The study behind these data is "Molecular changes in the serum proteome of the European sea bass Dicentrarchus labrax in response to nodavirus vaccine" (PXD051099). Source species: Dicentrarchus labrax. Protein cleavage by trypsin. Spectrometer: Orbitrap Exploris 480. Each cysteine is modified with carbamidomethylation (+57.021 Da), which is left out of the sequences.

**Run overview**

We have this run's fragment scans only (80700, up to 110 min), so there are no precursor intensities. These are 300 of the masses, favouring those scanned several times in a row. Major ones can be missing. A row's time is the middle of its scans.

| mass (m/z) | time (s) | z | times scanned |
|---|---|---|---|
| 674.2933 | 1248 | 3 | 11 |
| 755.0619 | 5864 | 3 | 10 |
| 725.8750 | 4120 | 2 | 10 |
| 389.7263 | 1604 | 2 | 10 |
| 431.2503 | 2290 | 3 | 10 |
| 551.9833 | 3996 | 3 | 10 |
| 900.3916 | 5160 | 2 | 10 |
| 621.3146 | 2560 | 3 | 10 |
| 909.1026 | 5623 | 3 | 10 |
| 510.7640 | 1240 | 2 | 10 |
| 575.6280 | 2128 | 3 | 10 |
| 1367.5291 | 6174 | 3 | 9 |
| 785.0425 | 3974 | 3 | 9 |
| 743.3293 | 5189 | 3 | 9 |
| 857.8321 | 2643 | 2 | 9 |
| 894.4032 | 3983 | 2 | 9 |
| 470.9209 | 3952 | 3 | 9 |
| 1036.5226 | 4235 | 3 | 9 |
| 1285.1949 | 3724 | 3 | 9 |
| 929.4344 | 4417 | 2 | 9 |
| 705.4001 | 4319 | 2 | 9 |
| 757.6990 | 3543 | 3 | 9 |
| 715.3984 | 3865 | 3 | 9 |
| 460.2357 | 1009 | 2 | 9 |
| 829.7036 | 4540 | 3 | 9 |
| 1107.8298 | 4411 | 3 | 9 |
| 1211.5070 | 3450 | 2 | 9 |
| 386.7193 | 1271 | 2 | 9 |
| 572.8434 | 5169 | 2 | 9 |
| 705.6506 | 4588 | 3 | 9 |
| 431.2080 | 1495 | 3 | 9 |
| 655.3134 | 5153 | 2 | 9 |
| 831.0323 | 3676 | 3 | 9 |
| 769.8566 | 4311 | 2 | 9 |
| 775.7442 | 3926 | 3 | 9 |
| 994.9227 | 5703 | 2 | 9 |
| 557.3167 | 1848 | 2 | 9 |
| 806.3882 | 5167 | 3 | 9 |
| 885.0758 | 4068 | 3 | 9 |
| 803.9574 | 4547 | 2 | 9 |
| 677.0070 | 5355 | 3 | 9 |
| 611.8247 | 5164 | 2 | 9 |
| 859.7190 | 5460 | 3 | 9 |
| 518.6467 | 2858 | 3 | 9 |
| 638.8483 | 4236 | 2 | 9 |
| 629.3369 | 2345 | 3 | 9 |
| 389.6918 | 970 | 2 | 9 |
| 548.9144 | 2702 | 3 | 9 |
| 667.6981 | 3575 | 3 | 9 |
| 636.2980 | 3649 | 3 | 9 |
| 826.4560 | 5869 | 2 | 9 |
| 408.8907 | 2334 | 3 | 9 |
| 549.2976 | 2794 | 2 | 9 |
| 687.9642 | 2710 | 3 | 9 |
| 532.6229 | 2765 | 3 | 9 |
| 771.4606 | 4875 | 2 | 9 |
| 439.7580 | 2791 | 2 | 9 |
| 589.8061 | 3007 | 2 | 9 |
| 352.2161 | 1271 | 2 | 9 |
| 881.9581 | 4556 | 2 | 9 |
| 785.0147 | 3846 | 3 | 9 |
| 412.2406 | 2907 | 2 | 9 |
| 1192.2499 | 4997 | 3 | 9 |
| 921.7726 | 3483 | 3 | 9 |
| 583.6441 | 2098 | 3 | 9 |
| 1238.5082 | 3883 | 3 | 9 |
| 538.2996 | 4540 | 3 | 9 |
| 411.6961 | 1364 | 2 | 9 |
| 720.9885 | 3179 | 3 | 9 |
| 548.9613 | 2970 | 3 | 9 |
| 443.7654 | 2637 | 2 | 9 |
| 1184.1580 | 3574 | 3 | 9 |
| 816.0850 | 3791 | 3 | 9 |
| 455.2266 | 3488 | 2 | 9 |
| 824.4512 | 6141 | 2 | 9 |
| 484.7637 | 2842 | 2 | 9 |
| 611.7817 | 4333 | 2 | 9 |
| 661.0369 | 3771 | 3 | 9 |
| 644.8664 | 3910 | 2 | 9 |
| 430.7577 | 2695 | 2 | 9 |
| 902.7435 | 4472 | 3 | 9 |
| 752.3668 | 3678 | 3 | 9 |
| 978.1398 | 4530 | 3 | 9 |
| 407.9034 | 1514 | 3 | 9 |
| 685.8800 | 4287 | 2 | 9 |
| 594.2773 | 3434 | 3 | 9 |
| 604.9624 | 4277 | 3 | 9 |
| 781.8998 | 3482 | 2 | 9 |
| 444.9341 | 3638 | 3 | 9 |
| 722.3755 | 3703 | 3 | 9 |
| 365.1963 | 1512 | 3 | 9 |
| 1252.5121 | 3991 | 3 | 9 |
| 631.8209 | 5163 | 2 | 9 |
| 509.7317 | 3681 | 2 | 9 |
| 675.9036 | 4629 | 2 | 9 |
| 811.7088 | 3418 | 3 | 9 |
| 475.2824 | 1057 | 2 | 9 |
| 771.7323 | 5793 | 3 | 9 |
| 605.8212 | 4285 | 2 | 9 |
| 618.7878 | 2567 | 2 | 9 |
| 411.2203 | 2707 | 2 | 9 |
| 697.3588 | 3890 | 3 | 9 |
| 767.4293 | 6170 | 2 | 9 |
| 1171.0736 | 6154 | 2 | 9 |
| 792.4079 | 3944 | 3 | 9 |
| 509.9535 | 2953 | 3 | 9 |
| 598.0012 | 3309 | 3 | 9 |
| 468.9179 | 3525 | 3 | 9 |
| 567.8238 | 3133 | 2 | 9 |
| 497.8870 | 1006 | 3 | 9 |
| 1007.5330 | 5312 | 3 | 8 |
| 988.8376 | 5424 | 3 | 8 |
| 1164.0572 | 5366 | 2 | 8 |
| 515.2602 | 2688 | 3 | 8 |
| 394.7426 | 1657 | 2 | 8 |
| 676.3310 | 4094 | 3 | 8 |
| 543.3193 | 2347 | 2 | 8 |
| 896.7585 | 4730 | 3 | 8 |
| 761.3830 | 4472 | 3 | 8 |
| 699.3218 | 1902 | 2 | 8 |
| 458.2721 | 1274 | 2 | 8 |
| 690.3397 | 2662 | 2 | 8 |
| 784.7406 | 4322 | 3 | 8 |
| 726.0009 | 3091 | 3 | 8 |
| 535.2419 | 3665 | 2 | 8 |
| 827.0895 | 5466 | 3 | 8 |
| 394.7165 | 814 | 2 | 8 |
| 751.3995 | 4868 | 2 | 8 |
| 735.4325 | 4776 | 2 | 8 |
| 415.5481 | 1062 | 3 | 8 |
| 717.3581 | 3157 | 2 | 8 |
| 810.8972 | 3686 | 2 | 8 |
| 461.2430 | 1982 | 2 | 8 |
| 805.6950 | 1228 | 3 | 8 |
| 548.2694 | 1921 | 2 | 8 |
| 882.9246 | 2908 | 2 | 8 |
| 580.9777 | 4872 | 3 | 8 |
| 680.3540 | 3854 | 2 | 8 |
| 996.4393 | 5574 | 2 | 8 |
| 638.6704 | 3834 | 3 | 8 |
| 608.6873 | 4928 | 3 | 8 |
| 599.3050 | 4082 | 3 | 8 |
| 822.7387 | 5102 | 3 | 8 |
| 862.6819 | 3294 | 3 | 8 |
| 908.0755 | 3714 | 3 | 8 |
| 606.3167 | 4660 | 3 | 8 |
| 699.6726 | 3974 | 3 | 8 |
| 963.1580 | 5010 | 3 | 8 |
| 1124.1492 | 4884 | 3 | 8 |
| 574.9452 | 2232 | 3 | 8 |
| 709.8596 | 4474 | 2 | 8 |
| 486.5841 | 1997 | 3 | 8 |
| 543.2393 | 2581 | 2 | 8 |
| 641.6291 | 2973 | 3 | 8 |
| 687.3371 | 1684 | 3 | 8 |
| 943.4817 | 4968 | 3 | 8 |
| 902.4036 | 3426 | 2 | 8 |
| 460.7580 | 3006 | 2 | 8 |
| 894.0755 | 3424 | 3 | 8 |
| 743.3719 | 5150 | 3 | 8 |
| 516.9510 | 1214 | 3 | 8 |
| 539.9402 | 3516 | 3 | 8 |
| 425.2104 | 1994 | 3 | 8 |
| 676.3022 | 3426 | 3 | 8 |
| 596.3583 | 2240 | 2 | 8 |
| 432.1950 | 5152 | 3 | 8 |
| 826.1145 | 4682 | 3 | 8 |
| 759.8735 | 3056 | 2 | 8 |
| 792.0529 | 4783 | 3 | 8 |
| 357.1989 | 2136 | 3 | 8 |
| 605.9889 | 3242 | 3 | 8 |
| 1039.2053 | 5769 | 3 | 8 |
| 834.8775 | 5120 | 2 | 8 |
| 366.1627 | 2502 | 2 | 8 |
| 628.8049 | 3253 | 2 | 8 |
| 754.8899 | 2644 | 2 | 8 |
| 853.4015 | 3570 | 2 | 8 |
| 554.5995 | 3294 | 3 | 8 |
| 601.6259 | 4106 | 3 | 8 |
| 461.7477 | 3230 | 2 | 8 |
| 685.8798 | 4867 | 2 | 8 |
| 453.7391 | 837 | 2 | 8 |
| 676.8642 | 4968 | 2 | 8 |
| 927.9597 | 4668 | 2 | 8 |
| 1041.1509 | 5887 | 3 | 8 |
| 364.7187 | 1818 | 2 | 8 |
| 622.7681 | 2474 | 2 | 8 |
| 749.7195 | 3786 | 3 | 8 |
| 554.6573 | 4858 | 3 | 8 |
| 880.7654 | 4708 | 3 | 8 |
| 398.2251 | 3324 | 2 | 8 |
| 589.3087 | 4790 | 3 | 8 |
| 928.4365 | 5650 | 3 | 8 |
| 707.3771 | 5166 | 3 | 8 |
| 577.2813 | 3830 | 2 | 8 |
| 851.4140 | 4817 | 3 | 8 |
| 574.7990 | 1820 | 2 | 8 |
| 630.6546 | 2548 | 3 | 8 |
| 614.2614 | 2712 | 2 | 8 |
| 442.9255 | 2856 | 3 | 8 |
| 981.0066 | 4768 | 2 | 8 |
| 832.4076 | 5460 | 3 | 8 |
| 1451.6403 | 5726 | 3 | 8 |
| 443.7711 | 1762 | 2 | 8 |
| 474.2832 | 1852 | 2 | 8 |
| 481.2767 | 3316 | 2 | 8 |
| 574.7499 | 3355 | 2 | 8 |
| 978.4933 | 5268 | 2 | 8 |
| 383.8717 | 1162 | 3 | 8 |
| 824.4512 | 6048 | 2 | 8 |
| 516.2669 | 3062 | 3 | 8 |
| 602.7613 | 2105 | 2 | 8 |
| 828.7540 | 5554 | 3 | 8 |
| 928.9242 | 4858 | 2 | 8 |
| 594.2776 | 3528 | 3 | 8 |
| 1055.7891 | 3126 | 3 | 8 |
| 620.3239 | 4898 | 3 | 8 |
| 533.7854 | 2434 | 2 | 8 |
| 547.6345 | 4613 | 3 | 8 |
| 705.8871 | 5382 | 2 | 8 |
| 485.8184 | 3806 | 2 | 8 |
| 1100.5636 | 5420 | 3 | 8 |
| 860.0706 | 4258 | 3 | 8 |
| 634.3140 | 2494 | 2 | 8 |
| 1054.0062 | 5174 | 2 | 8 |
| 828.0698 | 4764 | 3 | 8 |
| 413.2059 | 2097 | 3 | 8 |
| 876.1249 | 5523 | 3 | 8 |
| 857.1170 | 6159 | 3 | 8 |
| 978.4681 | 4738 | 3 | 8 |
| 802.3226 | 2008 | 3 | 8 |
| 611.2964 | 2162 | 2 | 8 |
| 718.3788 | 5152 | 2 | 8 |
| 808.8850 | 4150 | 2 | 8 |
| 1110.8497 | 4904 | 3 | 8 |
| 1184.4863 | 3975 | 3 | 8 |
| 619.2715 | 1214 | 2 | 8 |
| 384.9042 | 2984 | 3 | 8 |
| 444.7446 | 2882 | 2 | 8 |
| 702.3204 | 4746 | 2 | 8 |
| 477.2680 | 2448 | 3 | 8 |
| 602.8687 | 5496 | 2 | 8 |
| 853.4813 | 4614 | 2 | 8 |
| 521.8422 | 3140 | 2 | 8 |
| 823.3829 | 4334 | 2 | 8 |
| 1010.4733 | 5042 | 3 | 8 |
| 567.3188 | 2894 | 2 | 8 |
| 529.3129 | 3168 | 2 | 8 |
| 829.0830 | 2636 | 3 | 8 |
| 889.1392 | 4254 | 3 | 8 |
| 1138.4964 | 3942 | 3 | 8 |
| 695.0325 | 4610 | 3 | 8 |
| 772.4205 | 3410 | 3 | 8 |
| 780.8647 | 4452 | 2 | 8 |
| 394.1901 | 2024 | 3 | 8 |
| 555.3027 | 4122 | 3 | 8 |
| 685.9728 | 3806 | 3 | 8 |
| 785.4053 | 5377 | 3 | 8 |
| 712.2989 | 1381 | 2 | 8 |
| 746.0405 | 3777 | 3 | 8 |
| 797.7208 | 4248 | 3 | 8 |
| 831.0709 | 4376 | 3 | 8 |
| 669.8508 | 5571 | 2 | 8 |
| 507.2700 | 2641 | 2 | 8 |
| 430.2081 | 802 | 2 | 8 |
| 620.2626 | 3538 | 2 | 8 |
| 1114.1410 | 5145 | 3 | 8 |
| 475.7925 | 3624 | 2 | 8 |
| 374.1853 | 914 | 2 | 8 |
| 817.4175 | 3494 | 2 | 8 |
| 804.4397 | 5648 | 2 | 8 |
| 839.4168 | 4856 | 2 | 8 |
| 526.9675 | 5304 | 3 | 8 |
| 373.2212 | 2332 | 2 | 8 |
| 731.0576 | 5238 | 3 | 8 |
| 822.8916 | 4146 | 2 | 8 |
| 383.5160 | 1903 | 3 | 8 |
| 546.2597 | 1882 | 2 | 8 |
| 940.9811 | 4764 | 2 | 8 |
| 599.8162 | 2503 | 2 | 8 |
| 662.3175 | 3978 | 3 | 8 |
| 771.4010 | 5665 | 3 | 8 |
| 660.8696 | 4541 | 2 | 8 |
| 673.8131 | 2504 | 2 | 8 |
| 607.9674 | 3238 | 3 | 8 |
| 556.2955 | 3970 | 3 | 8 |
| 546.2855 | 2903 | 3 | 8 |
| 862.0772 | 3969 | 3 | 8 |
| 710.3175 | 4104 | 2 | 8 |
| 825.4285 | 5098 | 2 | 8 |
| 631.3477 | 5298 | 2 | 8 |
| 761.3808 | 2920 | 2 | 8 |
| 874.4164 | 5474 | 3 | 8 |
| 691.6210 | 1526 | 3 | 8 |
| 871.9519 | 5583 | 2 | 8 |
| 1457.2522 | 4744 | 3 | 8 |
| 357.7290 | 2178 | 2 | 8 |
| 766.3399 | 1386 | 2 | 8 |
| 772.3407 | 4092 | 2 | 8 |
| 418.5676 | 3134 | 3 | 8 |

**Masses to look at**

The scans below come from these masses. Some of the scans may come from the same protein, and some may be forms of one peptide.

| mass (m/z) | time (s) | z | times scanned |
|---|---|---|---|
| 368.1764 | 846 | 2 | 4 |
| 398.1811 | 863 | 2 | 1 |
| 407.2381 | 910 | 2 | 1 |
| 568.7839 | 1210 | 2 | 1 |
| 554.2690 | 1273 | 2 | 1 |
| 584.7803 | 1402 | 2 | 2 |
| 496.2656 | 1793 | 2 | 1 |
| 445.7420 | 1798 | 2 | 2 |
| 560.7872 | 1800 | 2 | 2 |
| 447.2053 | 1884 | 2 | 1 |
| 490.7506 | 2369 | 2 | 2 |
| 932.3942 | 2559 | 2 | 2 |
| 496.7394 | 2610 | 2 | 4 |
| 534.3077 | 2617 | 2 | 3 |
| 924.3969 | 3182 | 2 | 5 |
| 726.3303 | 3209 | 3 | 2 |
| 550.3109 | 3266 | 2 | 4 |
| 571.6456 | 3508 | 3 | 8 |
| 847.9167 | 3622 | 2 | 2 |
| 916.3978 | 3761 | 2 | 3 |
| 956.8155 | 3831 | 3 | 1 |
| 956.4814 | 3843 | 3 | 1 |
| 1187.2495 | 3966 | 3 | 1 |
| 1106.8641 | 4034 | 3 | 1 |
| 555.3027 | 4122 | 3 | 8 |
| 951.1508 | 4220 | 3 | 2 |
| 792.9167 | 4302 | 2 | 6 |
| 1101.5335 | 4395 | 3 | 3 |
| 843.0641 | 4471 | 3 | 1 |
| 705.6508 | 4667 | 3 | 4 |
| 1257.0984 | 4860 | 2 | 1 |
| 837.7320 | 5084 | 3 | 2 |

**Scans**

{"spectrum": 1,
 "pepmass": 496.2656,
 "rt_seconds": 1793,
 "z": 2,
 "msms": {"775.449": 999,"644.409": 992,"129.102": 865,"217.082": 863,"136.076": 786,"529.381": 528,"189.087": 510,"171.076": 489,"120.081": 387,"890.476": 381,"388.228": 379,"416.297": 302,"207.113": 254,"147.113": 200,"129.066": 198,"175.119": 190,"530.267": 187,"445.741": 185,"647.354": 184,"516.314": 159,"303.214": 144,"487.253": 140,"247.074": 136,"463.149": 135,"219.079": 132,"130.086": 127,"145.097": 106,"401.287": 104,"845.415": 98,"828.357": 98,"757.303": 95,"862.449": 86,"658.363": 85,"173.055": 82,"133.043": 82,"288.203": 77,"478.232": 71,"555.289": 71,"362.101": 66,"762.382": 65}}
Hits:
  TDMDIIRK (99%)
Protein: Serpin peptidase inhibitor, clade G (C1 inhibitor), member 1 (serping1, A0A8C4IUI1)
What each peak is:
mz,ion
129.102,y_1-18
130.086,y_1-17
147.113,y_1
189.087,a_2
217.082,b_2
219.079,internal-DM-28
247.074,internal-DM
303.214,y_2
362.101,internal-DMD
388.228,y_6^2
416.297,y_3
445.741,y_7^2
463.149,b_4
529.381,y_4
644.409,y_5
775.449,y_6
845.415,b_7
890.476,y_7

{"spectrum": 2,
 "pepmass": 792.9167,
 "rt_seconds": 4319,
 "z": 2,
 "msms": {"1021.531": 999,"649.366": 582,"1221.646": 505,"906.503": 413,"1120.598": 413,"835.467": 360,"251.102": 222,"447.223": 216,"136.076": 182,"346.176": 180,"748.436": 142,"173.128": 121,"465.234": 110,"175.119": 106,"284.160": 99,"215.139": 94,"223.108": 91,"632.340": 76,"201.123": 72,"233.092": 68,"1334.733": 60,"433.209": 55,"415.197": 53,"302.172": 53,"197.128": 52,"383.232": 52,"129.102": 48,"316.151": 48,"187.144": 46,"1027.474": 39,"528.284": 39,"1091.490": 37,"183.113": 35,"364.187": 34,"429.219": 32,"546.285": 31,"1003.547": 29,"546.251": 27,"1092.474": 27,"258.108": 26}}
Hits:
  YSITVDASVPYTIR (99%)
Protein: Serpin peptidase inhibitor, clade G (C1 inhibitor), member 1 (serping1, A0A8C4IUI1)
What each peak is:
mz,ion
136.076,Y immonium
173.128,internal-SI-28
175.119,y_1
183.113,internal-SI-18
187.144,internal-IT-28
197.128,internal-VP
201.123,internal-SI
215.139,internal-IT
223.108,a_2
233.092,b_2-18
251.102,b_2
284.160,internal-SVP
302.172,internal-SIT
316.151,internal-TVD
346.176,b_3-18
364.187,b_3
447.223,b_4-18
465.234,b_4
632.340,y_5-17
649.366,y_5
748.436,y_6
835.467,y_7
906.503,y_8
1021.531,y_9
1120.598,y_10
1221.646,y_11
1334.733,y_12

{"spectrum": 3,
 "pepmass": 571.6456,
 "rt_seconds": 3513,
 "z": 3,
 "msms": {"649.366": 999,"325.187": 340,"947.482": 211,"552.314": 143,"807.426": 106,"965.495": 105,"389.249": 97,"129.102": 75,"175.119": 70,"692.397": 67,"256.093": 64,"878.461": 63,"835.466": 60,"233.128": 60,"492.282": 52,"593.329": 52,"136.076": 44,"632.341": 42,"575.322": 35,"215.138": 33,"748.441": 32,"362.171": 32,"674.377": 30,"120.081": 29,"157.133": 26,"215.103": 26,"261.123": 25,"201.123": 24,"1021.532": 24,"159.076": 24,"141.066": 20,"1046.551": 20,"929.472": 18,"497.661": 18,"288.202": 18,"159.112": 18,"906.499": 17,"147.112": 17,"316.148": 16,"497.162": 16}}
Relative to scan 2, the neutral mass is about 128.10 Da heavier. The peaks in common include scan 2's y_1, y_5, y_6, y_7, y_8 and y_9. Moved by the same mass: scan 2's b_3 to 492.282 (b_4 here), b_4 to 593.329 (b_5 here).
Hits:
  KYSITVDASVPYTIR (99%)
Protein: Serpin peptidase inhibitor, clade G (C1 inhibitor), member 1 (serping1, A0A8C4IUI1)
What each peak is:
mz,ion
136.076,Y immonium
141.066,internal-AS-18
159.076,internal-AS
175.119,y_1
201.123,internal-SI
215.103,internal-VD
215.138,internal-IT
233.128,internal-PY-28
261.123,internal-PY
288.202,y_2
316.148,internal-TVD
325.187,y_5^2
362.171,b_3-17
389.249,y_3
492.282,b_4
552.314,y_4
575.322,b_5-18
593.329,b_5
632.341,y_5-17
649.366,y_5
692.397,b_6
748.441,y_6
807.426,b_7
835.466,y_7
878.461,b_8
906.499,y_8
947.482,b_9-18
965.495,b_9
1021.532,y_9
1046.551,b_10-18

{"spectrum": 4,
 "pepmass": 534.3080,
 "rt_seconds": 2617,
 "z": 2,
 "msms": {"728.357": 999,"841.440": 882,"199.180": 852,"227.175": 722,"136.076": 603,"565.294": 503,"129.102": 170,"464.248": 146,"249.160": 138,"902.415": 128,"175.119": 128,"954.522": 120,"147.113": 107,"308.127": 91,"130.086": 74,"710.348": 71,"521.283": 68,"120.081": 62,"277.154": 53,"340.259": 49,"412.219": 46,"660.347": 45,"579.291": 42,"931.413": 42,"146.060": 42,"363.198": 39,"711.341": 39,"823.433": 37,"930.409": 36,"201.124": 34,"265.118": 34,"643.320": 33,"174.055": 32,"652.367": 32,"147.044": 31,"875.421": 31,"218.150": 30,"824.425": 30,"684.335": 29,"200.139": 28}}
Hits:
  LLIYTTSTR (99%)
Protein: a variant or close relative of Ig-like domain-containing protein (A0A8P4GCQ6)
What each peak is:
mz,ion
136.076,Y immonium
175.119,y_1
199.180,a_2
227.175,b_2
249.160,internal-IY-28
265.118,internal-YT
277.154,internal-IY
340.259,b_3
363.198,y_3
412.219,y_7-18^2
464.248,y_4
565.294,y_5
710.348,y_6-18
728.357,y_6
823.433,y_7-18
841.440,y_7
954.522,y_8

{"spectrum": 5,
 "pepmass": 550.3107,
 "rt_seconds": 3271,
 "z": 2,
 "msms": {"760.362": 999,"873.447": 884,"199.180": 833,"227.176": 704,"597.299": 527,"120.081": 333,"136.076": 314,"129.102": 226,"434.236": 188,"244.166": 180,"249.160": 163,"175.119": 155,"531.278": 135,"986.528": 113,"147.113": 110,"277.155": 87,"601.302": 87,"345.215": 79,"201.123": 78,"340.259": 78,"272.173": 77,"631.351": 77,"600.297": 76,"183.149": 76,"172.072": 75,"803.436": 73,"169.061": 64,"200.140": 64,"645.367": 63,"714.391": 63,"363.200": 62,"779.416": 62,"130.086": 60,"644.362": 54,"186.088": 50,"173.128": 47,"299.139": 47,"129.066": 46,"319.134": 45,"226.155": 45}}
Hits:
  LLIYYASTR (99%)
Protein: Ig-like domain-containing protein (A0A8P4GCQ6)
What each peak is:
mz,ion
136.076,Y immonium
175.119,y_1
199.180,a_2
227.176,b_2
249.160,internal-IY-28
277.155,internal-IY
340.259,b_3
363.200,y_3
434.236,y_4
597.299,y_5
760.362,y_6
873.447,y_7
986.528,y_8

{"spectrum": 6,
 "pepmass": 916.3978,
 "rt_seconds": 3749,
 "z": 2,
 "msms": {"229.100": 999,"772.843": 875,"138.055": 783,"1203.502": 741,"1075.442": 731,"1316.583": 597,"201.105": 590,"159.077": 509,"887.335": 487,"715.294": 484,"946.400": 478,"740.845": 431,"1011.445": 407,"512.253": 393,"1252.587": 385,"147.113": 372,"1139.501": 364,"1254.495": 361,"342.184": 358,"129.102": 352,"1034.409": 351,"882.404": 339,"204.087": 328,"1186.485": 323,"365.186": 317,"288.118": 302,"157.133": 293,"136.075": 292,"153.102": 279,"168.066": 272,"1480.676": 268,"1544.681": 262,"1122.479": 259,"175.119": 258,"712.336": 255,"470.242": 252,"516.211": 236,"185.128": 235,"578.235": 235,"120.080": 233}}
Hits:
  TGEPMLQESM[+15.9949]AEFSMK (99%)
Protein: Serpin peptidase inhibitor, clade G (C1 inhibitor), member 1 (serping1, A0A8C4IUI1)
What each peak is:
mz,ion
120.080,F immonium
129.102,y_1-18
147.113,y_1
159.077,b_2
201.105,internal-PM-28
229.100,internal-PM
288.118,b_3
342.184,internal-PML
365.186,y_3
470.242,internal-PMLQ
512.253,y_4
516.211,b_5
712.336,y_6
740.845,y_13-64^2
772.843,y_13^2
882.404,y_8-64
946.400,y_8
1011.445,y_9-64
1075.442,y_9
1139.501,y_10-64
1186.485,y_10-17
1203.502,y_10
1252.587,y_11-64
1316.583,y_11
1480.676,y_13-64
1544.681,y_13
Another precursor seems to contribute: LADSNLSLCDCEDGYFGDHCENR (3+), giving y_1 175.119, b_2 185.128, y_4 578.235, y_5 715.294, y_8 1034.409, y_10 1254.495

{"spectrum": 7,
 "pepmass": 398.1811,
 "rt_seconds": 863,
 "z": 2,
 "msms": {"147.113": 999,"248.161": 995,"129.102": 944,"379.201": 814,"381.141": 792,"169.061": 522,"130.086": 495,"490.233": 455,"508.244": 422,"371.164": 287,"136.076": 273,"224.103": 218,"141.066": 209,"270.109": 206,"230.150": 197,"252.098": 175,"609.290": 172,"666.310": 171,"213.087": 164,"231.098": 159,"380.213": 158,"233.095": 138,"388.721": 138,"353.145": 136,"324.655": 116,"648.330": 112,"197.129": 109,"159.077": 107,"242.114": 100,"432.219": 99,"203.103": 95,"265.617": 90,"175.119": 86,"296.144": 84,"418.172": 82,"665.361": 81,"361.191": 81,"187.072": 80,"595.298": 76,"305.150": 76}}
Hits:
  ESAEMTK (95%)
Protein: mRNA(cytosine(6666)) deaminase (apobec2a, A0A8C4DUT7)
What each peak is:
mz,ion
129.102,y_1-18
130.086,y_1-17
141.066,internal-SA-18
147.113,y_1
159.077,internal-SA
230.150,y_2-18
233.095,internal-MT
248.161,y_2
270.109,b_3-18
324.655,y_6-18^2
361.191,y_3-18
379.201,y_3
490.233,y_4-18
508.244,y_4
666.310,y_6

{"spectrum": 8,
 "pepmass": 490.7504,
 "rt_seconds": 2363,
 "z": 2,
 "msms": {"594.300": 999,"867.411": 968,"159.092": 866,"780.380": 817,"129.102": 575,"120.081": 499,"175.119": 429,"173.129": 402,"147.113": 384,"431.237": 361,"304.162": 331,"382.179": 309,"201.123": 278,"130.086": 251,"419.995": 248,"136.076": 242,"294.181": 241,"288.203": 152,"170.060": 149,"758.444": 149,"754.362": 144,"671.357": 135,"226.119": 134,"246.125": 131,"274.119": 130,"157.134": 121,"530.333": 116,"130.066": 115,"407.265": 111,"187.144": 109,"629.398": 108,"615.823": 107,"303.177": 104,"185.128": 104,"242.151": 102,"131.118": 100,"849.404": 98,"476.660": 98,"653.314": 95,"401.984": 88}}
Hits:
  LSWYQQR (99%)
Protein: Ig-like domain-containing protein (A0A8P4GCQ6)
What each peak is:
mz,ion
136.076,Y immonium
159.092,W immonium
173.129,a_2
175.119,y_1
201.123,b_2
246.125,internal-SW-28
274.119,internal-SW
303.177,y_2
382.179,y_5-17^2
431.237,y_3
594.300,y_4
780.380,y_5
849.404,y_6-18
867.411,y_6

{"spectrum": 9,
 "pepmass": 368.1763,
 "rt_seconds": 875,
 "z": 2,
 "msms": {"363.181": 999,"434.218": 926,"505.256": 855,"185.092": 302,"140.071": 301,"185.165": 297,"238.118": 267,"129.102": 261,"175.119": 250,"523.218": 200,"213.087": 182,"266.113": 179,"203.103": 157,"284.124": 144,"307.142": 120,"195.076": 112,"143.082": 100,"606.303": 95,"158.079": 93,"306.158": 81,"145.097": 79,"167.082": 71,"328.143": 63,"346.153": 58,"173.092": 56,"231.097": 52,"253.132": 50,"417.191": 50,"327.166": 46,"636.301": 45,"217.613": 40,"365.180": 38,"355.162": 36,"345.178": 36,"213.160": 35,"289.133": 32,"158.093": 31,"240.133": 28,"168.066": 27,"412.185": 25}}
Hits:
  ETAAGMR (99%)
Protein: Serpin peptidase inhibitor, clade G (C1 inhibitor), member 1 (serping1, A0A8C4IUI1)
What each peak is:
mz,ion
143.082,internal-AA
145.097,internal-TA-28
158.093,y_1-17
173.092,internal-TA
175.119,y_1
203.103,a_2
213.087,b_2-18
217.613,y_4^2
231.097,b_2
253.132,y_5^2
284.124,b_3-18
289.133,y_2-17
306.158,y_2
346.153,y_3-17
355.162,b_4-18
363.181,y_3
412.185,b_5-18
417.191,y_4-17
434.218,y_4
505.256,y_5
606.303,y_6

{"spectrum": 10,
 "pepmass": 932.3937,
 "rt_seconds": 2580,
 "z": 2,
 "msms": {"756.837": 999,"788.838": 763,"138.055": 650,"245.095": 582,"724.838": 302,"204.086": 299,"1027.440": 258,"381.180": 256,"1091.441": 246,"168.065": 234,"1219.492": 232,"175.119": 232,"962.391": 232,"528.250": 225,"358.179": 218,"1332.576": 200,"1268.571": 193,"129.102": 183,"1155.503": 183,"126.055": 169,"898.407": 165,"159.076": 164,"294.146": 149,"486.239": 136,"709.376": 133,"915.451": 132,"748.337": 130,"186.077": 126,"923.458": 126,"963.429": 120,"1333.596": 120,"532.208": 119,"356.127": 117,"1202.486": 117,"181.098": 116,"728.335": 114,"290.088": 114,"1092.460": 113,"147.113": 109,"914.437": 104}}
Hits:
  TGEPM[+15.9949]LQESM[+31.9898]AEFSMK (20%)
  TGEPM[+15.9949]LQESMAEFSM[+31.9898]K (20%)
  another sequence or form (60%)
Protein: Serpin peptidase inhibitor, clade G (C1 inhibitor), member 1 (serping1, A0A8C4IUI1), if the peptide is right
What each peak is under the best match:
mz,ion
129.102,y_1-18
147.113,y_1
159.076,b_2
358.179,internal-PM[+15.9949]L
486.239,internal-PM[+15.9949]LQ
532.208,b_5
756.837,y_13-64^2
788.838,y_13^2
962.391,y_8
1091.441,y_9
1202.486,y_10-17
1219.492,y_10
1332.576,y_11

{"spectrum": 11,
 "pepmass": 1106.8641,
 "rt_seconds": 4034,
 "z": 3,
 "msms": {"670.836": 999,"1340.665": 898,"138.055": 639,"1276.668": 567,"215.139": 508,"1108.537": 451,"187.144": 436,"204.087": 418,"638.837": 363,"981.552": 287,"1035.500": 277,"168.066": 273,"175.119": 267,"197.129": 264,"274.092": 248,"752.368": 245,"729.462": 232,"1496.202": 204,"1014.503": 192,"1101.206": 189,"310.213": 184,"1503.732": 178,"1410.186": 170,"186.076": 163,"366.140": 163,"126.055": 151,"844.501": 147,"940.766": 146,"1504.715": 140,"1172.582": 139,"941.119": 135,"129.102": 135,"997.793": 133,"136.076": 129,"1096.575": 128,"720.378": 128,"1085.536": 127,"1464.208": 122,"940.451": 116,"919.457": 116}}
Hits:
  LTLGDGSTDDNEKVEQLYPM[+15.9949]DHDQSIILR (90%)
Protein: Serpin peptidase inhibitor, clade G (C1 inhibitor), member 1 (serping1, A0A8C4IUI1)
What each peak is:
mz,ion
136.076,Y immonium
175.119,y_1
187.144,a_2
197.129,b_2-18
215.139,b_2
310.213,b_3-18
638.837,y_11-64^2
670.836,y_11^2
729.462,y_6
752.368,y_12^2
981.552,y_8
997.793,y_26^3
1085.536,precursor-64^3
1096.575,y_9
1172.582,y_19^2
1276.668,y_11-64
1340.665,y_11
1496.202,y_26^2
1503.732,y_12

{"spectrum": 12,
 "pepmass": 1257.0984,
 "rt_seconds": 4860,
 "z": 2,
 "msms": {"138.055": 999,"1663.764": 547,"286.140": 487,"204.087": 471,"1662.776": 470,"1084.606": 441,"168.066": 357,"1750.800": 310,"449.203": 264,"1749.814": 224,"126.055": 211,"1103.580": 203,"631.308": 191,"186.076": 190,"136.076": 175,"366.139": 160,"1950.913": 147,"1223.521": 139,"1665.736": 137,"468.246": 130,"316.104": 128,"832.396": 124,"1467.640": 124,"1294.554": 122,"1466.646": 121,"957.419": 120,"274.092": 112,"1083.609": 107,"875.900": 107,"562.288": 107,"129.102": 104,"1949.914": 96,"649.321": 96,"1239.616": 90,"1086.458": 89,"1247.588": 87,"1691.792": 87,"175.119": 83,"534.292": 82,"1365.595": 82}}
Hits:
  DGLYLSLSPVTAAHEGEYACMVK via the M+2 peak (99%)
Protein: Serpin peptidase inhibitor, clade G (C1 inhibitor), member 1 (serping1, A0A8C4IUI1)
What each peak is:
mz,ion
129.102,y_1-18
136.076,Y immonium
286.140,b_3
449.203,b_4
534.292,a_5
562.288,b_5
631.308,b_6-18
649.321,b_6
957.419,y_8
1086.458,y_9
1223.521,y_10
1247.588,precursor-17^2
1294.554,y_11
1365.595,y_12
1466.646,y_13
1467.640,y_13 M+1
1662.776,y_15
1949.914,y_18
1950.913,y_18 M+1

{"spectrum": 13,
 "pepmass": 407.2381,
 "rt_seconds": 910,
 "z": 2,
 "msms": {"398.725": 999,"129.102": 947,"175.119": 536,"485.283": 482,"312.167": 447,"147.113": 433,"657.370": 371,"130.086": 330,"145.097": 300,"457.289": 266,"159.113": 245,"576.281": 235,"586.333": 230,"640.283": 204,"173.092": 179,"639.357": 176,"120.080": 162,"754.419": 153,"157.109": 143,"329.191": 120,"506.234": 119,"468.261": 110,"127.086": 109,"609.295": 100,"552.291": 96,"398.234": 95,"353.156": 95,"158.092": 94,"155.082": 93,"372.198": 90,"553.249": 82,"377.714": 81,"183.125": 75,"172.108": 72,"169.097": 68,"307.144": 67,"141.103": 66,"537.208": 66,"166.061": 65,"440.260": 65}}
Hits:
  RASGIPGR (98%)
Protein: Ig-like domain-containing protein (A0A8P4GCQ6)
What each peak is:
mz,ion
127.086,internal-PG-28
155.082,internal-PG
157.109,y_1-18
158.092,y_1-17
175.119,y_1
312.167,y_3-17
329.191,y_3
372.198,b_4
398.234,precursor-18^2
398.725,precursor-17^2
457.289,a_5
468.261,b_5-17
485.283,b_5
586.333,y_6
639.357,b_7
657.370,y_7

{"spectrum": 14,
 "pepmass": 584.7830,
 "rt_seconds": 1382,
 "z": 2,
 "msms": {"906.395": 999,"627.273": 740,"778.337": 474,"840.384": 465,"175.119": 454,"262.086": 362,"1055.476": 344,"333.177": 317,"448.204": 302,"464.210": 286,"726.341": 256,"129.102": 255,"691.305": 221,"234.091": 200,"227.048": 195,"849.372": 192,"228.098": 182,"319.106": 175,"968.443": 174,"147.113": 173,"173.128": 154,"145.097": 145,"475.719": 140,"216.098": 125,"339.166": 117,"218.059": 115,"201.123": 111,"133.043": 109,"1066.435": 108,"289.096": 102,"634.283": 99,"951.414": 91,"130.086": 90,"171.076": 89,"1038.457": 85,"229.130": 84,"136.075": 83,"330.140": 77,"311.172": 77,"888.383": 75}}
Hits:
  ISQNVYSSDR (99%)
Protein: Ig-like domain-containing protein (A0A8P4GCQ6)
What each peak is:
mz,ion
136.075,Y immonium
173.128,a_2
175.119,y_1
201.123,b_2
311.172,b_3-18
330.140,internal-SQN
464.210,y_4
475.719,y_8-18^2
627.273,y_5
726.341,y_6
840.384,y_7
951.414,y_8-17
968.443,y_8
1038.457,y_9-17
1055.476,y_9

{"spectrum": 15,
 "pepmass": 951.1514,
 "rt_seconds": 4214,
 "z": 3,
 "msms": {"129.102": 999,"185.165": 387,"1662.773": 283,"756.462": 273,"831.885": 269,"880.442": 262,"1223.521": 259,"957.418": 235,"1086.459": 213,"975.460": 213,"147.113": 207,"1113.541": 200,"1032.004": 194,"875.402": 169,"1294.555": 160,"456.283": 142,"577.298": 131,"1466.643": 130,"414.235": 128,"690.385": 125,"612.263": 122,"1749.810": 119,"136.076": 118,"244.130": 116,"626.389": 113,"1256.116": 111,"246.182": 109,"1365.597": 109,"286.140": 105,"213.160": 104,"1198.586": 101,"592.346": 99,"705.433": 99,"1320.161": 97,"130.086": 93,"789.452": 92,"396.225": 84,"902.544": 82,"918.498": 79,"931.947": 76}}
Hits:
  VIKDGLYLSLSPVTAAHEGEYACMVK (99%)
Protein: Serpin peptidase inhibitor, clade G (C1 inhibitor), member 1 (serping1, A0A8C4IUI1)
What each peak is:
mz,ion
129.102,y_1-18
130.086,y_1-17
136.076,Y immonium
147.113,y_1
185.165,a_2
213.160,b_2
244.130,internal-KD
246.182,y_2
286.140,internal-DGL
414.235,internal-IKDG
456.283,b_4
612.263,y_10^2
626.389,b_6
789.452,b_7
831.885,y_15^2
875.402,y_16^2
902.544,b_8
931.947,y_17^2
957.418,y_8
975.460,y_18^2
1032.004,y_19^2
1086.459,y_9
1113.541,y_20^2
1198.586,y_22^2
1223.521,y_10
1294.555,y_11
1320.161,y_24^2
1365.597,y_12
1466.643,y_13
1662.773,y_15
1749.810,y_16

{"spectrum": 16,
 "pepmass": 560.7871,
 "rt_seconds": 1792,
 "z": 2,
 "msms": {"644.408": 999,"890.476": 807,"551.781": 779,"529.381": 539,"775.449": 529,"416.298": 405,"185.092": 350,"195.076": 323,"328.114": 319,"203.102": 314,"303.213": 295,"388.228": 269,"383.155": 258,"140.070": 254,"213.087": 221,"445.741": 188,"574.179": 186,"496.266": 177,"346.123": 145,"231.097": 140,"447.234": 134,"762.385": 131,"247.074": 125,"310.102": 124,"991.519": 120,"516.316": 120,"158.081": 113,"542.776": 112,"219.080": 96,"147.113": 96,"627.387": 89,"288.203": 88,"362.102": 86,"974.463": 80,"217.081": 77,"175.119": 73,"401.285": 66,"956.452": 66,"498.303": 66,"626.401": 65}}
Relative to scan 1, the neutral mass is about 129.04 Da heavier. Recurring here: scan 1's y_2, y_3, y_4, y_5, y_6, y_6^2, y_7 and y_7^2. Shifted by that mass: scan 1's b_2 to 346.123 (b_3 here), b_7 to 974.463 (b_8 here).
Hits:
  ETDMDIIRK (99%)
Protein: Serpin peptidase inhibitor, clade G (C1 inhibitor), member 1 (serping1, A0A8C4IUI1)
What each peak is:
mz,ion
147.113,y_1
203.102,a_2
213.087,b_2-18
217.081,internal-TD
219.080,internal-DM-28
231.097,b_2
247.074,internal-DM
303.213,y_2
328.114,b_3-18
346.123,b_3
362.102,internal-DMD
388.228,y_6^2
416.298,y_3
445.741,y_7^2
496.266,y_8^2
498.303,internal-DIIR
529.381,y_4
551.781,precursor-18^2
574.179,b_5-18
626.401,y_5-18
627.387,y_5-17
644.408,y_5
775.449,y_6
890.476,y_7
956.452,b_8-18
974.463,b_8
991.519,y_8

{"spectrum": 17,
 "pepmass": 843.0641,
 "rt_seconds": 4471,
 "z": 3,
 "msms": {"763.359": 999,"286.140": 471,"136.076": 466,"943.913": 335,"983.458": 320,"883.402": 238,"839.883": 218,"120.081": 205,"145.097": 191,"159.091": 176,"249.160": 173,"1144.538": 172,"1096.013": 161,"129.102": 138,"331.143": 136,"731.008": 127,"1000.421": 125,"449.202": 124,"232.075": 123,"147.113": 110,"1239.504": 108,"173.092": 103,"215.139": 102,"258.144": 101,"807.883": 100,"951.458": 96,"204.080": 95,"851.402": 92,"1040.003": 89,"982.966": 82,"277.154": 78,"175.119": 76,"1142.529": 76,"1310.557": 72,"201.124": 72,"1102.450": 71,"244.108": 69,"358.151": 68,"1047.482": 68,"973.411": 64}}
Hits:
  DGLYLSLSPVTAAHEGEYACM[+15.9949]VK (90%)
Protein: Serpin peptidase inhibitor, clade G (C1 inhibitor), member 1 (serping1, A0A8C4IUI1)
What each peak is:
mz,ion
129.102,y_1-18
136.076,Y immonium
147.113,y_1
258.144,a_3
286.140,b_3
449.202,b_4
807.883,y_15-64^2
839.883,y_15^2
851.402,y_16-64^2
883.402,y_16^2
951.458,y_18-64^2
973.411,y_8
983.458,y_18^2
1040.003,y_19^2
1102.450,y_9
1239.504,y_10
1310.557,y_11

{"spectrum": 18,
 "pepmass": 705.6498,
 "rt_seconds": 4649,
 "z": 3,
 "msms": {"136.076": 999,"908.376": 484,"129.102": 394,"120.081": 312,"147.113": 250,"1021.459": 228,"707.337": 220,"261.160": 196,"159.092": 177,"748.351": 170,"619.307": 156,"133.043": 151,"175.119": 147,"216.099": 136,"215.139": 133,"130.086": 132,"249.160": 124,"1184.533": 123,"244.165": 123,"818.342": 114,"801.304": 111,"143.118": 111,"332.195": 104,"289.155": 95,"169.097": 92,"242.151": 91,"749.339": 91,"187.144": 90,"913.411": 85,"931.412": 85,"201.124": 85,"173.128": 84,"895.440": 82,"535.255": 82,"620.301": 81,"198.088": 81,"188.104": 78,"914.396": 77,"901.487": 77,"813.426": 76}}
Hits:
  NTVMEDAGLYICESAEGQK (99%)
Protein: Serpin peptidase inhibitor, clade G (C1 inhibitor), member 1 (serping1, A0A8C4IUI1)
What each peak is:
mz,ion
129.102,y_1-18
130.086,y_1-17
133.043,C(cam) immonium
136.076,Y immonium
147.113,y_1
173.128,internal-TV-28
188.104,a_2
198.088,b_2-18
201.124,internal-TV
216.099,b_2
242.151,internal-AGL
332.195,y_3
619.307,y_6
748.351,y_7
801.304,b_8-17
818.342,b_8
908.376,y_8
913.411,b_9-18
914.396,b_9-17
931.412,b_9
1021.459,y_9
1184.533,y_10

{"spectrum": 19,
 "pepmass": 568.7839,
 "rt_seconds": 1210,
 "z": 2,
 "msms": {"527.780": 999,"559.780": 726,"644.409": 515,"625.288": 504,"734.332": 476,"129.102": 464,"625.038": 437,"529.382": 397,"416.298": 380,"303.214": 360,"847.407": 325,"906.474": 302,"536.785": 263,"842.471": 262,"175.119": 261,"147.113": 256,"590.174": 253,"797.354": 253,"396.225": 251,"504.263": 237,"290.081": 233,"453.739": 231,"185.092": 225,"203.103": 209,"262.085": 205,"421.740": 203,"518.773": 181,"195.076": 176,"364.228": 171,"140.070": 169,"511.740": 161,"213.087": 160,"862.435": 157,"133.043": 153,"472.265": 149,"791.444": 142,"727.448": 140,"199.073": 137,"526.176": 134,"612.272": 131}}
Compared with scan 16, the neutral mass is about 15.99 Da heavier. Shared peaks include scan 16's y_1, y_2, y_3, y_4 and y_5. Shifted by that mass, divided by the ion's charge: that scan's y_6 to 791.444, y_6^2 to 396.225, y_7 to 906.474, y_7^2 to 453.739, y_8^2 to 504.263.
Hits:
  ETDM[+15.9949]DIIRK (99%)
Protein: Serpin peptidase inhibitor, clade G (C1 inhibitor), member 1 (serping1, A0A8C4IUI1)
What each peak is:
mz,ion
129.102,y_1-18
147.113,y_1
203.103,a_2
213.087,b_2-18
303.214,y_2
364.228,y_6-64^2
396.225,y_6^2
416.298,y_3
421.740,y_7-64^2
453.739,y_7^2
472.265,y_8-64^2
504.263,y_8^2
529.382,y_4
536.785,precursor-64^2
559.780,precursor-18^2
590.174,b_5-18
644.409,y_5
727.448,y_6-64
791.444,y_6
842.471,y_7-64
906.474,y_7

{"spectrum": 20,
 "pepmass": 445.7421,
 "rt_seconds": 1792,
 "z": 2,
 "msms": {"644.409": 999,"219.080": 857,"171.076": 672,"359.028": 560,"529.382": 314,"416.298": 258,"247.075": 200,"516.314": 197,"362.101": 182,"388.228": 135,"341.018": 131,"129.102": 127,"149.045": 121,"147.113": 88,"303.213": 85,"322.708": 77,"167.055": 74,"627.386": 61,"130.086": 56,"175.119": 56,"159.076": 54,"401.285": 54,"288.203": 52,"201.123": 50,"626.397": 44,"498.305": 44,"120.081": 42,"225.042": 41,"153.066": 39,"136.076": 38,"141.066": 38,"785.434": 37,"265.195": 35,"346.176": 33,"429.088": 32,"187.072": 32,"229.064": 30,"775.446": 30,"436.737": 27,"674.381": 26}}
Against scan 1, the neutral mass is about 101.05 Da lighter. The peaks in common include that scan's y_1, y_2, y_3, y_4, y_5, y_6 and y_6^2. Moved by the same mass: that scan's b_4 to 362.101 (b_3 here).
Hits:
  DMDIIRK (99%)
Protein: Serpin peptidase inhibitor, clade G (C1 inhibitor), member 1 (serping1, A0A8C4IUI1)
What each peak is:
mz,ion
129.102,y_1-18
130.086,y_1-17
147.113,y_1
219.080,a_2
229.064,b_2-18
247.075,b_2
265.195,y_4^2
303.213,y_2
322.708,y_5^2
362.101,b_3
388.228,y_6^2
416.298,y_3
436.737,precursor-18^2
498.305,internal-DIIR
529.382,y_4
626.397,y_5-18
627.386,y_5-17
644.409,y_5
775.446,y_6

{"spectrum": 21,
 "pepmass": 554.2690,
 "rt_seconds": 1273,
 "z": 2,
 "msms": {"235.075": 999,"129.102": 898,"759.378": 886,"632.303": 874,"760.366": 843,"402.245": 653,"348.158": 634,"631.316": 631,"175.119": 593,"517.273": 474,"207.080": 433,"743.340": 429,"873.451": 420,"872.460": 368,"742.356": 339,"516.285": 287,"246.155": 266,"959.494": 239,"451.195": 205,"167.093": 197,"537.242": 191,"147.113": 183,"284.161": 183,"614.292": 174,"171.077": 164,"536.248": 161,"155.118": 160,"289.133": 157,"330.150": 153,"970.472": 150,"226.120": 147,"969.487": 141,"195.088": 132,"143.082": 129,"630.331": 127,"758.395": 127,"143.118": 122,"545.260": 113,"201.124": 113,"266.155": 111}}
Hits: no peptide assigned

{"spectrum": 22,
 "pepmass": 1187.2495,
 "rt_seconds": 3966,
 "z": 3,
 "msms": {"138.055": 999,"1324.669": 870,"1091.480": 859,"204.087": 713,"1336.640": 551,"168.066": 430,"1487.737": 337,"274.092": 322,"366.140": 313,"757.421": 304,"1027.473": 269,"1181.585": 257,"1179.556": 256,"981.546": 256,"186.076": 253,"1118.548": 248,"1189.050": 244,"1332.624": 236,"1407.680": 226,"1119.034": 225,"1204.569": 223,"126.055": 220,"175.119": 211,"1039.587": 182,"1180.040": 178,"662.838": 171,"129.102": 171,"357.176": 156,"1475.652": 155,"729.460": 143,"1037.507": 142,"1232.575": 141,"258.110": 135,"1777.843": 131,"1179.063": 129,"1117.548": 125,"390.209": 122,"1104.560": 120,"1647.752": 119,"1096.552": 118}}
Relative to scan 11, the neutral mass is about 241.16 Da heavier. Recurring here: scan 11's y_1, y_6 and y_8.
Hits:
  TRLTLGDGSTDDNEKVEQLYPMDHDQSIILR (90%)
Protein: Serpin peptidase inhibitor, clade G (C1 inhibitor), member 1 (serping1, A0A8C4IUI1)
What each peak is:
mz,ion
175.119,y_1
357.176,internal-VEQ
662.838,y_11^2
729.460,y_6
757.421,b_7
981.546,y_8
1117.548,b_11
1118.548,b_20^2
1181.585,precursor-17^3
1232.575,b_12
1324.669,y_11
1475.652,b_14
1487.737,y_12

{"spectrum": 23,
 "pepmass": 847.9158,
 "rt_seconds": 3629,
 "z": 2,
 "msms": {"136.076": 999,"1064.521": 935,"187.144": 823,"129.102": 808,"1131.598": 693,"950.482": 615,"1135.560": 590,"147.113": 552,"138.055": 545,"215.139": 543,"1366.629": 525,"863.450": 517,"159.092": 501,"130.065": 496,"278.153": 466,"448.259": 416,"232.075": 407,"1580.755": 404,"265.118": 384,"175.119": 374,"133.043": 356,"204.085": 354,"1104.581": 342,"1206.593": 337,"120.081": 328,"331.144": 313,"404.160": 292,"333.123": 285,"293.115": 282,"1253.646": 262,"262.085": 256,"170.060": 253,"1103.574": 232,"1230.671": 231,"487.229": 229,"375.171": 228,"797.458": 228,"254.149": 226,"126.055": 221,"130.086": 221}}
Hits: not identified

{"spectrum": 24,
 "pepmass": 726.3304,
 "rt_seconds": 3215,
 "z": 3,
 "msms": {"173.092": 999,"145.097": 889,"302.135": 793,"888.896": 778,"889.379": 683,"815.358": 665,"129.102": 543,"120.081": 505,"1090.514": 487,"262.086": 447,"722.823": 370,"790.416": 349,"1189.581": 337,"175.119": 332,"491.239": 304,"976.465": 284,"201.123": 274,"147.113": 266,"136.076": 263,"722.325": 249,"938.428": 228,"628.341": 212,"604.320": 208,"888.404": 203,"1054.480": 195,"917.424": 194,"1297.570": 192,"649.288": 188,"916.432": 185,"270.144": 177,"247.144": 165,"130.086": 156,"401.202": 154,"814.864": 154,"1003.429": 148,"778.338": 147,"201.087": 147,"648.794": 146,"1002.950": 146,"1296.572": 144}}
Hits: unassigned
Part of the spectrum fits: TCVNGEWIGQMR (2+), giving y_1 175.119, b_2 262.086, y_4 491.239, y_5 604.320, y_8 976.465, y_9 1090.514, y_10 1189.581

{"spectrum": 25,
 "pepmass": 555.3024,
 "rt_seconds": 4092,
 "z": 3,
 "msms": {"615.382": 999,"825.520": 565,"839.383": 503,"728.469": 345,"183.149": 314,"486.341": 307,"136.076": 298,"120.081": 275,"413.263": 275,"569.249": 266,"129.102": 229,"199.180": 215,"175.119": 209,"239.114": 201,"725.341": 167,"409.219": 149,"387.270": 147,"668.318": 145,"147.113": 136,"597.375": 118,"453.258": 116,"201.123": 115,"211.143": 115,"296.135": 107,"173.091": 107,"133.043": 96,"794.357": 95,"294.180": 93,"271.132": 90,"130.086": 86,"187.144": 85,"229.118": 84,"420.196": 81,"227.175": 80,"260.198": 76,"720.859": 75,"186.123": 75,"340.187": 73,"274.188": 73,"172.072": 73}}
Hits: not identified

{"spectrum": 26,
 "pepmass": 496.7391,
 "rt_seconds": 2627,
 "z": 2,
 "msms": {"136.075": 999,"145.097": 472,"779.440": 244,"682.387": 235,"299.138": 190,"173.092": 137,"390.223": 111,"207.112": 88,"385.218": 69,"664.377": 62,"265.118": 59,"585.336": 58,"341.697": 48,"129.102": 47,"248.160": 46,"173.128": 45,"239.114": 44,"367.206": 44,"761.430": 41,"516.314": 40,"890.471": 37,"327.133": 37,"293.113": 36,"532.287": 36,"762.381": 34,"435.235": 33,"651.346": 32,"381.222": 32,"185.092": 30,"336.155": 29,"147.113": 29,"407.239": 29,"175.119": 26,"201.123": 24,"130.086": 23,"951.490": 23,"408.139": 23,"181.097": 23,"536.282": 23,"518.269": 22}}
Relative to scan 16, this peptide measures about 128.10 Da lighter. Moved by the same mass: scan 16's y_2 to 175.119 (y_1 here), y_5 to 516.314 (y_4 here), y_7 to 762.381 (y_6 here).
Hits:
  ETDMDIIR (90%)
Protein: Serpin peptidase inhibitor, clade G (C1 inhibitor), member 1 (serping1, A0A8C4IUI1)
What each peak is:
mz,ion
175.119,y_1
516.314,y_4
762.381,y_6

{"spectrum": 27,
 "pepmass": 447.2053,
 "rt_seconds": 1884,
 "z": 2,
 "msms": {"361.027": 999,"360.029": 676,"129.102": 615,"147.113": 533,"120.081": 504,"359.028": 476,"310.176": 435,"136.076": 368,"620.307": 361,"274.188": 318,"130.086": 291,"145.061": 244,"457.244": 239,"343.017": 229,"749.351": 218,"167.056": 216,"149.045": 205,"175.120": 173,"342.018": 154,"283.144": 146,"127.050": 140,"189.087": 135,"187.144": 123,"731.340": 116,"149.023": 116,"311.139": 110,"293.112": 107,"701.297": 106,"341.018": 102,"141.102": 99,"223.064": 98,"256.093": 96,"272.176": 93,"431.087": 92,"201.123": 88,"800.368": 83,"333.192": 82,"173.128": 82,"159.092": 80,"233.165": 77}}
Hits:
  GSEYFYK (99%)
Protein: Natterin-3-like (LOC127376478, A0A8P4G912)
What each peak is:
mz,ion
120.081,F immonium
127.050,b_2-18
129.102,y_1-18
130.086,y_1-17
136.076,Y immonium
145.061,b_2
147.113,y_1
256.093,b_3-18
310.176,y_2
457.244,y_3
620.307,y_4
731.340,y_5-18
749.351,y_5

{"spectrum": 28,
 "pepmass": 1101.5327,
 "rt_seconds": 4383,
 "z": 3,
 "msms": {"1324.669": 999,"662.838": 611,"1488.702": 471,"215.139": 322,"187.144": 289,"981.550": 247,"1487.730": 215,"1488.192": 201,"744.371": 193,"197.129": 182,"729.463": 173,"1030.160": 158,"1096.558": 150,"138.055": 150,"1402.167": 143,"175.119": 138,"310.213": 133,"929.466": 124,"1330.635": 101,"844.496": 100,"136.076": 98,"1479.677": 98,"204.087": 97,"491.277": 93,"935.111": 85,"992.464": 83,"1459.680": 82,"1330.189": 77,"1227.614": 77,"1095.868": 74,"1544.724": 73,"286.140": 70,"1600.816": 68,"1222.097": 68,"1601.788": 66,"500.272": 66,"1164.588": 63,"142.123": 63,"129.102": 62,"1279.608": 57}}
Relative to scan 11, this peptide measures about 15.99 Da lighter. The peaks in common include scan 11's b_2, y_1, y_6 and y_8. Moved by the same mass, divided by the ion's charge: scan 11's y_11 to 1324.669, y_11^2 to 662.838, y_12 to 1487.730, y_12^2 to 744.371, y_19^2 to 1164.588.
Hits:
  LTLGDGSTDDNEKVEQLYPMDHDQSIILR (99%)
Protein: Serpin peptidase inhibitor, clade G (C1 inhibitor), member 1 (serping1, A0A8C4IUI1)
What each peak is:
mz,ion
136.076,Y immonium
175.119,y_1
187.144,a_2
197.129,b_2-18
215.139,b_2
286.140,internal-LGD
310.213,b_3-18
491.277,y_8^2
500.272,b_5
662.838,y_11^2
729.463,y_6
744.371,y_12^2
844.496,y_7
929.466,y_15^2
981.550,y_8
992.464,y_26^3
1030.160,y_27^3
1095.868,precursor-17^3
1164.588,y_19^2
1222.097,y_20^2
1227.614,y_10
1279.608,y_21^2
1324.669,y_11
1402.167,y_24^2
1459.680,y_25^2
1479.677,y_26-17^2
1487.730,y_12
1488.192,y_26^2
1488.702,y_26^2 M+1
1544.724,y_27^2
1600.816,y_13

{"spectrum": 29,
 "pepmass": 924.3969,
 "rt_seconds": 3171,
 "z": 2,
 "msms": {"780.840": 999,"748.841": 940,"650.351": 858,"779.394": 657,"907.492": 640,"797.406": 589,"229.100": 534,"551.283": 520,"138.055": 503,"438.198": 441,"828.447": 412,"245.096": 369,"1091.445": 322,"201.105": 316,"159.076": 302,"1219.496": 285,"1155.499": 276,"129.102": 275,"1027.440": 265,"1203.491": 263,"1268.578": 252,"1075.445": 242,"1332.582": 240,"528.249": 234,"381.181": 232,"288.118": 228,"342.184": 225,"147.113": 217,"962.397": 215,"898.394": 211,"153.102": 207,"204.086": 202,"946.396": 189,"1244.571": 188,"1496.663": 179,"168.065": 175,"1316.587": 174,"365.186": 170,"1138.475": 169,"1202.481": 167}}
Against scan 6, the neutral mass is about 16.00 Da heavier. Shared peaks include scan 6's b_2, b_3 and y_1. Moved by the same mass: scan 6's y_3 to 381.181, y_4 to 528.249, y_8 to 962.397, y_9 to 1091.445, y_10 to 1219.496.
Hits:
  TGEPMLQESM[+15.9949]AEFSM[+15.9949]K (95%)
Protein: Serpin peptidase inhibitor, clade G (C1 inhibitor), member 1 (serping1, A0A8C4IUI1)
What each peak is:
mz,ion
129.102,y_1-18
147.113,y_1
159.076,b_2
288.118,b_3
342.184,internal-PML
381.181,y_3
528.249,y_4
748.841,y_13-64^2
780.840,y_13^2
898.394,y_8-64
962.397,y_8
1027.440,y_9-64
1091.445,y_9
1155.499,y_10-64
1202.481,y_10-17
1219.496,y_10
1268.578,y_11-64
1332.582,y_11

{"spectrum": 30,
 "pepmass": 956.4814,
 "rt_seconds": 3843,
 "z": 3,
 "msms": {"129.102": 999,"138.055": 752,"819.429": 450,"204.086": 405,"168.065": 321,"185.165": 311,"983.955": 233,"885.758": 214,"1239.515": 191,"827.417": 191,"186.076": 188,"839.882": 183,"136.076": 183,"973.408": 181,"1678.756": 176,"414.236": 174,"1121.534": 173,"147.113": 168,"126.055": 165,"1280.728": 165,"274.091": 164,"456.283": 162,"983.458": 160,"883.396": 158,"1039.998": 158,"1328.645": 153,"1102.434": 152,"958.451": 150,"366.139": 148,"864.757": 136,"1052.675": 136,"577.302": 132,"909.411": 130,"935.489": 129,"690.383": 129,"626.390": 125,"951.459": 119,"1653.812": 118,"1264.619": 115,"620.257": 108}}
Relative to scan 15, the neutral mass is about 15.99 Da heavier. Shared peaks include scan 15's b_4, b_6 and y_1. Shifted by that mass, divided by the ion's charge: scan 15's y_8 to 973.408, y_10 to 1239.515, y_10^2 to 620.257, y_15 to 1678.756, y_15^2 to 839.882.
Hits:
  VIKDGLYLSLSPVTAAHEGEYACM[+15.9949]VK (90%)
Protein: Serpin peptidase inhibitor, clade G (C1 inhibitor), member 1 (serping1, A0A8C4IUI1)
What each peak is:
mz,ion
129.102,y_1-18
136.076,Y immonium
147.113,y_1
185.165,a_2
414.236,internal-IKDG
456.283,b_4
620.257,y_10^2
626.390,b_6
839.882,y_15^2
883.396,y_16^2
885.758,y_24^3
909.411,y_8-64
951.459,y_18-64^2
973.408,y_8
983.458,y_18^2
983.955,y_18^2 M+1
1039.998,y_19^2
1121.534,y_20^2
1239.515,y_10
1678.756,y_15

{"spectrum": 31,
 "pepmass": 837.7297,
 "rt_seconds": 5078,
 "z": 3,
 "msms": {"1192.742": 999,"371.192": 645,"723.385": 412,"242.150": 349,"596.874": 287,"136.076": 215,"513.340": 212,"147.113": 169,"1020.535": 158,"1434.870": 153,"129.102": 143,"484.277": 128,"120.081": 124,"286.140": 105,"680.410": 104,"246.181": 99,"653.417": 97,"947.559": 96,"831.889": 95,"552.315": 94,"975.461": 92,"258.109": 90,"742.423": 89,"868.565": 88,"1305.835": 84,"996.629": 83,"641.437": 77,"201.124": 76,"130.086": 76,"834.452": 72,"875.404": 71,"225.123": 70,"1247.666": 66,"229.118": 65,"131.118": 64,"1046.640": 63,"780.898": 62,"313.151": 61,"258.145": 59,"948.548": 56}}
Relative to scan 17, this peptide measures about 16.00 Da lighter. The peaks in common include that scan's b_3 and y_1. Moved by the same mass, divided by the ion's charge: that scan's y_15^2 to 831.889, y_16^2 to 875.404, y_18^2 to 975.461.
Hits:
  DGLYLSLSPVTAAHEGEYACMVK (90%)
Protein: Serpin peptidase inhibitor, clade G (C1 inhibitor), member 1 (serping1, A0A8C4IUI1)
What each peak is:
mz,ion
129.102,y_1-18
130.086,y_1-17
136.076,Y immonium
147.113,y_1
246.181,y_2
258.145,a_3
286.140,b_3
831.889,y_15^2
875.404,y_16^2
975.461,y_18^2

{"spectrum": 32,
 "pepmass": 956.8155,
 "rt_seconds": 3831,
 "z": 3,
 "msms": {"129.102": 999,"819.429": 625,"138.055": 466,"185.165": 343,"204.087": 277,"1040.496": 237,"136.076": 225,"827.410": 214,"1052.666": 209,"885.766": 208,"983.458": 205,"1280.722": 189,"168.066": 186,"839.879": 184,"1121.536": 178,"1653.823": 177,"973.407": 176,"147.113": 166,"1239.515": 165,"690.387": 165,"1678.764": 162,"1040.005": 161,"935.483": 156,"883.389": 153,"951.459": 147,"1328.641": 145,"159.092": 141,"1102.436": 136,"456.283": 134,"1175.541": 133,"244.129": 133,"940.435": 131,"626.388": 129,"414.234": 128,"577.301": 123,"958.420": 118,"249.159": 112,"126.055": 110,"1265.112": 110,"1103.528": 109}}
Hits:
  VIKDGLYLSLSPVTAAHEGEYACM[+15.9949]VK via the M+1 peak (90%)
Protein: Serpin peptidase inhibitor, clade G (C1 inhibitor), member 1 (serping1, A0A8C4IUI1)
What each peak is:
mz,ion
129.102,y_1-18
136.076,Y immonium
147.113,y_1
185.165,a_2
244.129,internal-TAA
414.234,internal-IKDG
456.283,b_4
626.388,b_6
839.879,y_15^2
883.389,y_16^2
885.766,y_24^3
951.459,y_18-64^2
973.407,y_8
983.458,y_18^2
1040.005,y_19^2
1102.436,y_9
1121.536,y_20^2
1239.515,y_10
1678.764,y_15

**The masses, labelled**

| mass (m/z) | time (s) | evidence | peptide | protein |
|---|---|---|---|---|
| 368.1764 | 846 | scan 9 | ETAAGMR | serping1 |
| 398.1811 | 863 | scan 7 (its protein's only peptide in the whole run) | ESAEMTK | apobec2a (rests on one peptide) |
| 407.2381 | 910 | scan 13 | RASGIPGR | Ig-like domain-containing protein (A0A8P4GCQ6) |
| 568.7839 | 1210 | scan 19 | ETDM[+15.9949]DIIRK | serping1 |
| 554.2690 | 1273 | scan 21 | unassigned | - |
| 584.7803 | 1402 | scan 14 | ISQNVYSSDR | Ig-like domain-containing protein (A0A8P4GCQ6) |
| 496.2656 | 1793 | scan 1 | TDMDIIRK | serping1 |
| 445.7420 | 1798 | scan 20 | DMDIIRK | serping1 |
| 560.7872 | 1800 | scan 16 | ETDMDIIRK | serping1 |
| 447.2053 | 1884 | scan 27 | GSEYFYK | Natterin-3-like (A0A8P4G912) |
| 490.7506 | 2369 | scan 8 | LSWYQQR | Ig-like domain-containing protein (A0A8P4GCQ6) |
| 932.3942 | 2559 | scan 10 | TGEPM[+15.9949]LQESM[+31.9898]AEFSMK (only a guess) | serping1, if the peptide is right |
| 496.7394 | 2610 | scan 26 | ETDMDIIR | serping1 |
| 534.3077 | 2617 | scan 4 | LLIYTTSTR | a variant or close relative of Ig-like domain-containing protein (A0A8P4GCQ6) |
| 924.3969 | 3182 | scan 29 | TGEPMLQESM[+15.9949]AEFSM[+15.9949]K | serping1 |
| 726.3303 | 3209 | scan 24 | unassigned | - |
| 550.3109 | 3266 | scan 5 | LLIYYASTR | Ig-like domain-containing protein (A0A8P4GCQ6) |
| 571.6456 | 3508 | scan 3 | KYSITVDASVPYTIR | serping1 |
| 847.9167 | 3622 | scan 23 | unassigned | - |
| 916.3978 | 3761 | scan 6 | TGEPMLQESM[+15.9949]AEFSMK | serping1 |
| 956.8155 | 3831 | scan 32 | VIKDGLYLSLSPVTAAHEGEYACM[+15.9949]VK via the M+1 peak | serping1 |
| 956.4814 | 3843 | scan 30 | VIKDGLYLSLSPVTAAHEGEYACM[+15.9949]VK | serping1 |
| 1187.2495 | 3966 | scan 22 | TRLTLGDGSTDDNEKVEQLYPMDHDQSIILR | serping1 |
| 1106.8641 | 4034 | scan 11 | LTLGDGSTDDNEKVEQLYPM[+15.9949]DHDQSIILR | serping1 |
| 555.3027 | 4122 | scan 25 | unassigned | - |
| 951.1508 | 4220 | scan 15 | VIKDGLYLSLSPVTAAHEGEYACMVK | serping1 |
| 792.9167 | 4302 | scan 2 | YSITVDASVPYTIR | serping1 |
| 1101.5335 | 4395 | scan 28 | LTLGDGSTDDNEKVEQLYPMDHDQSIILR | serping1 |
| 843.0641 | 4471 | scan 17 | DGLYLSLSPVTAAHEGEYACM[+15.9949]VK | serping1 |
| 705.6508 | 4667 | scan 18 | NTVMEDAGLYICESAEGQK | serping1 |
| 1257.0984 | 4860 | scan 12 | DGLYLSLSPVTAAHEGEYACMVK via the M+2 peak | serping1 |
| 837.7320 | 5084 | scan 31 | DGLYLSLSPVTAAHEGEYACMVK | serping1 |

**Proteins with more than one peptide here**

- Scans 1, 2, 3, 6, 9, 11, 12, 15, 16, 17, 18, 19, 20, 22, 26, 28, 29, 30, 31 and 32: 13 peptides of Serpin peptidase inhibitor, clade G (C1 inhibitor), member 1 (serping1, A0A8C4IUI1). These scans cover residues 66-114, 142-198 and 234-249 of its 598 residues. Scan 10 may belong here too.
- Scans 4, 5, 8, 13 and 14: 5 peptides of Ig-like domain-containing protein (A0A8P4GCQ6) or of its close relatives.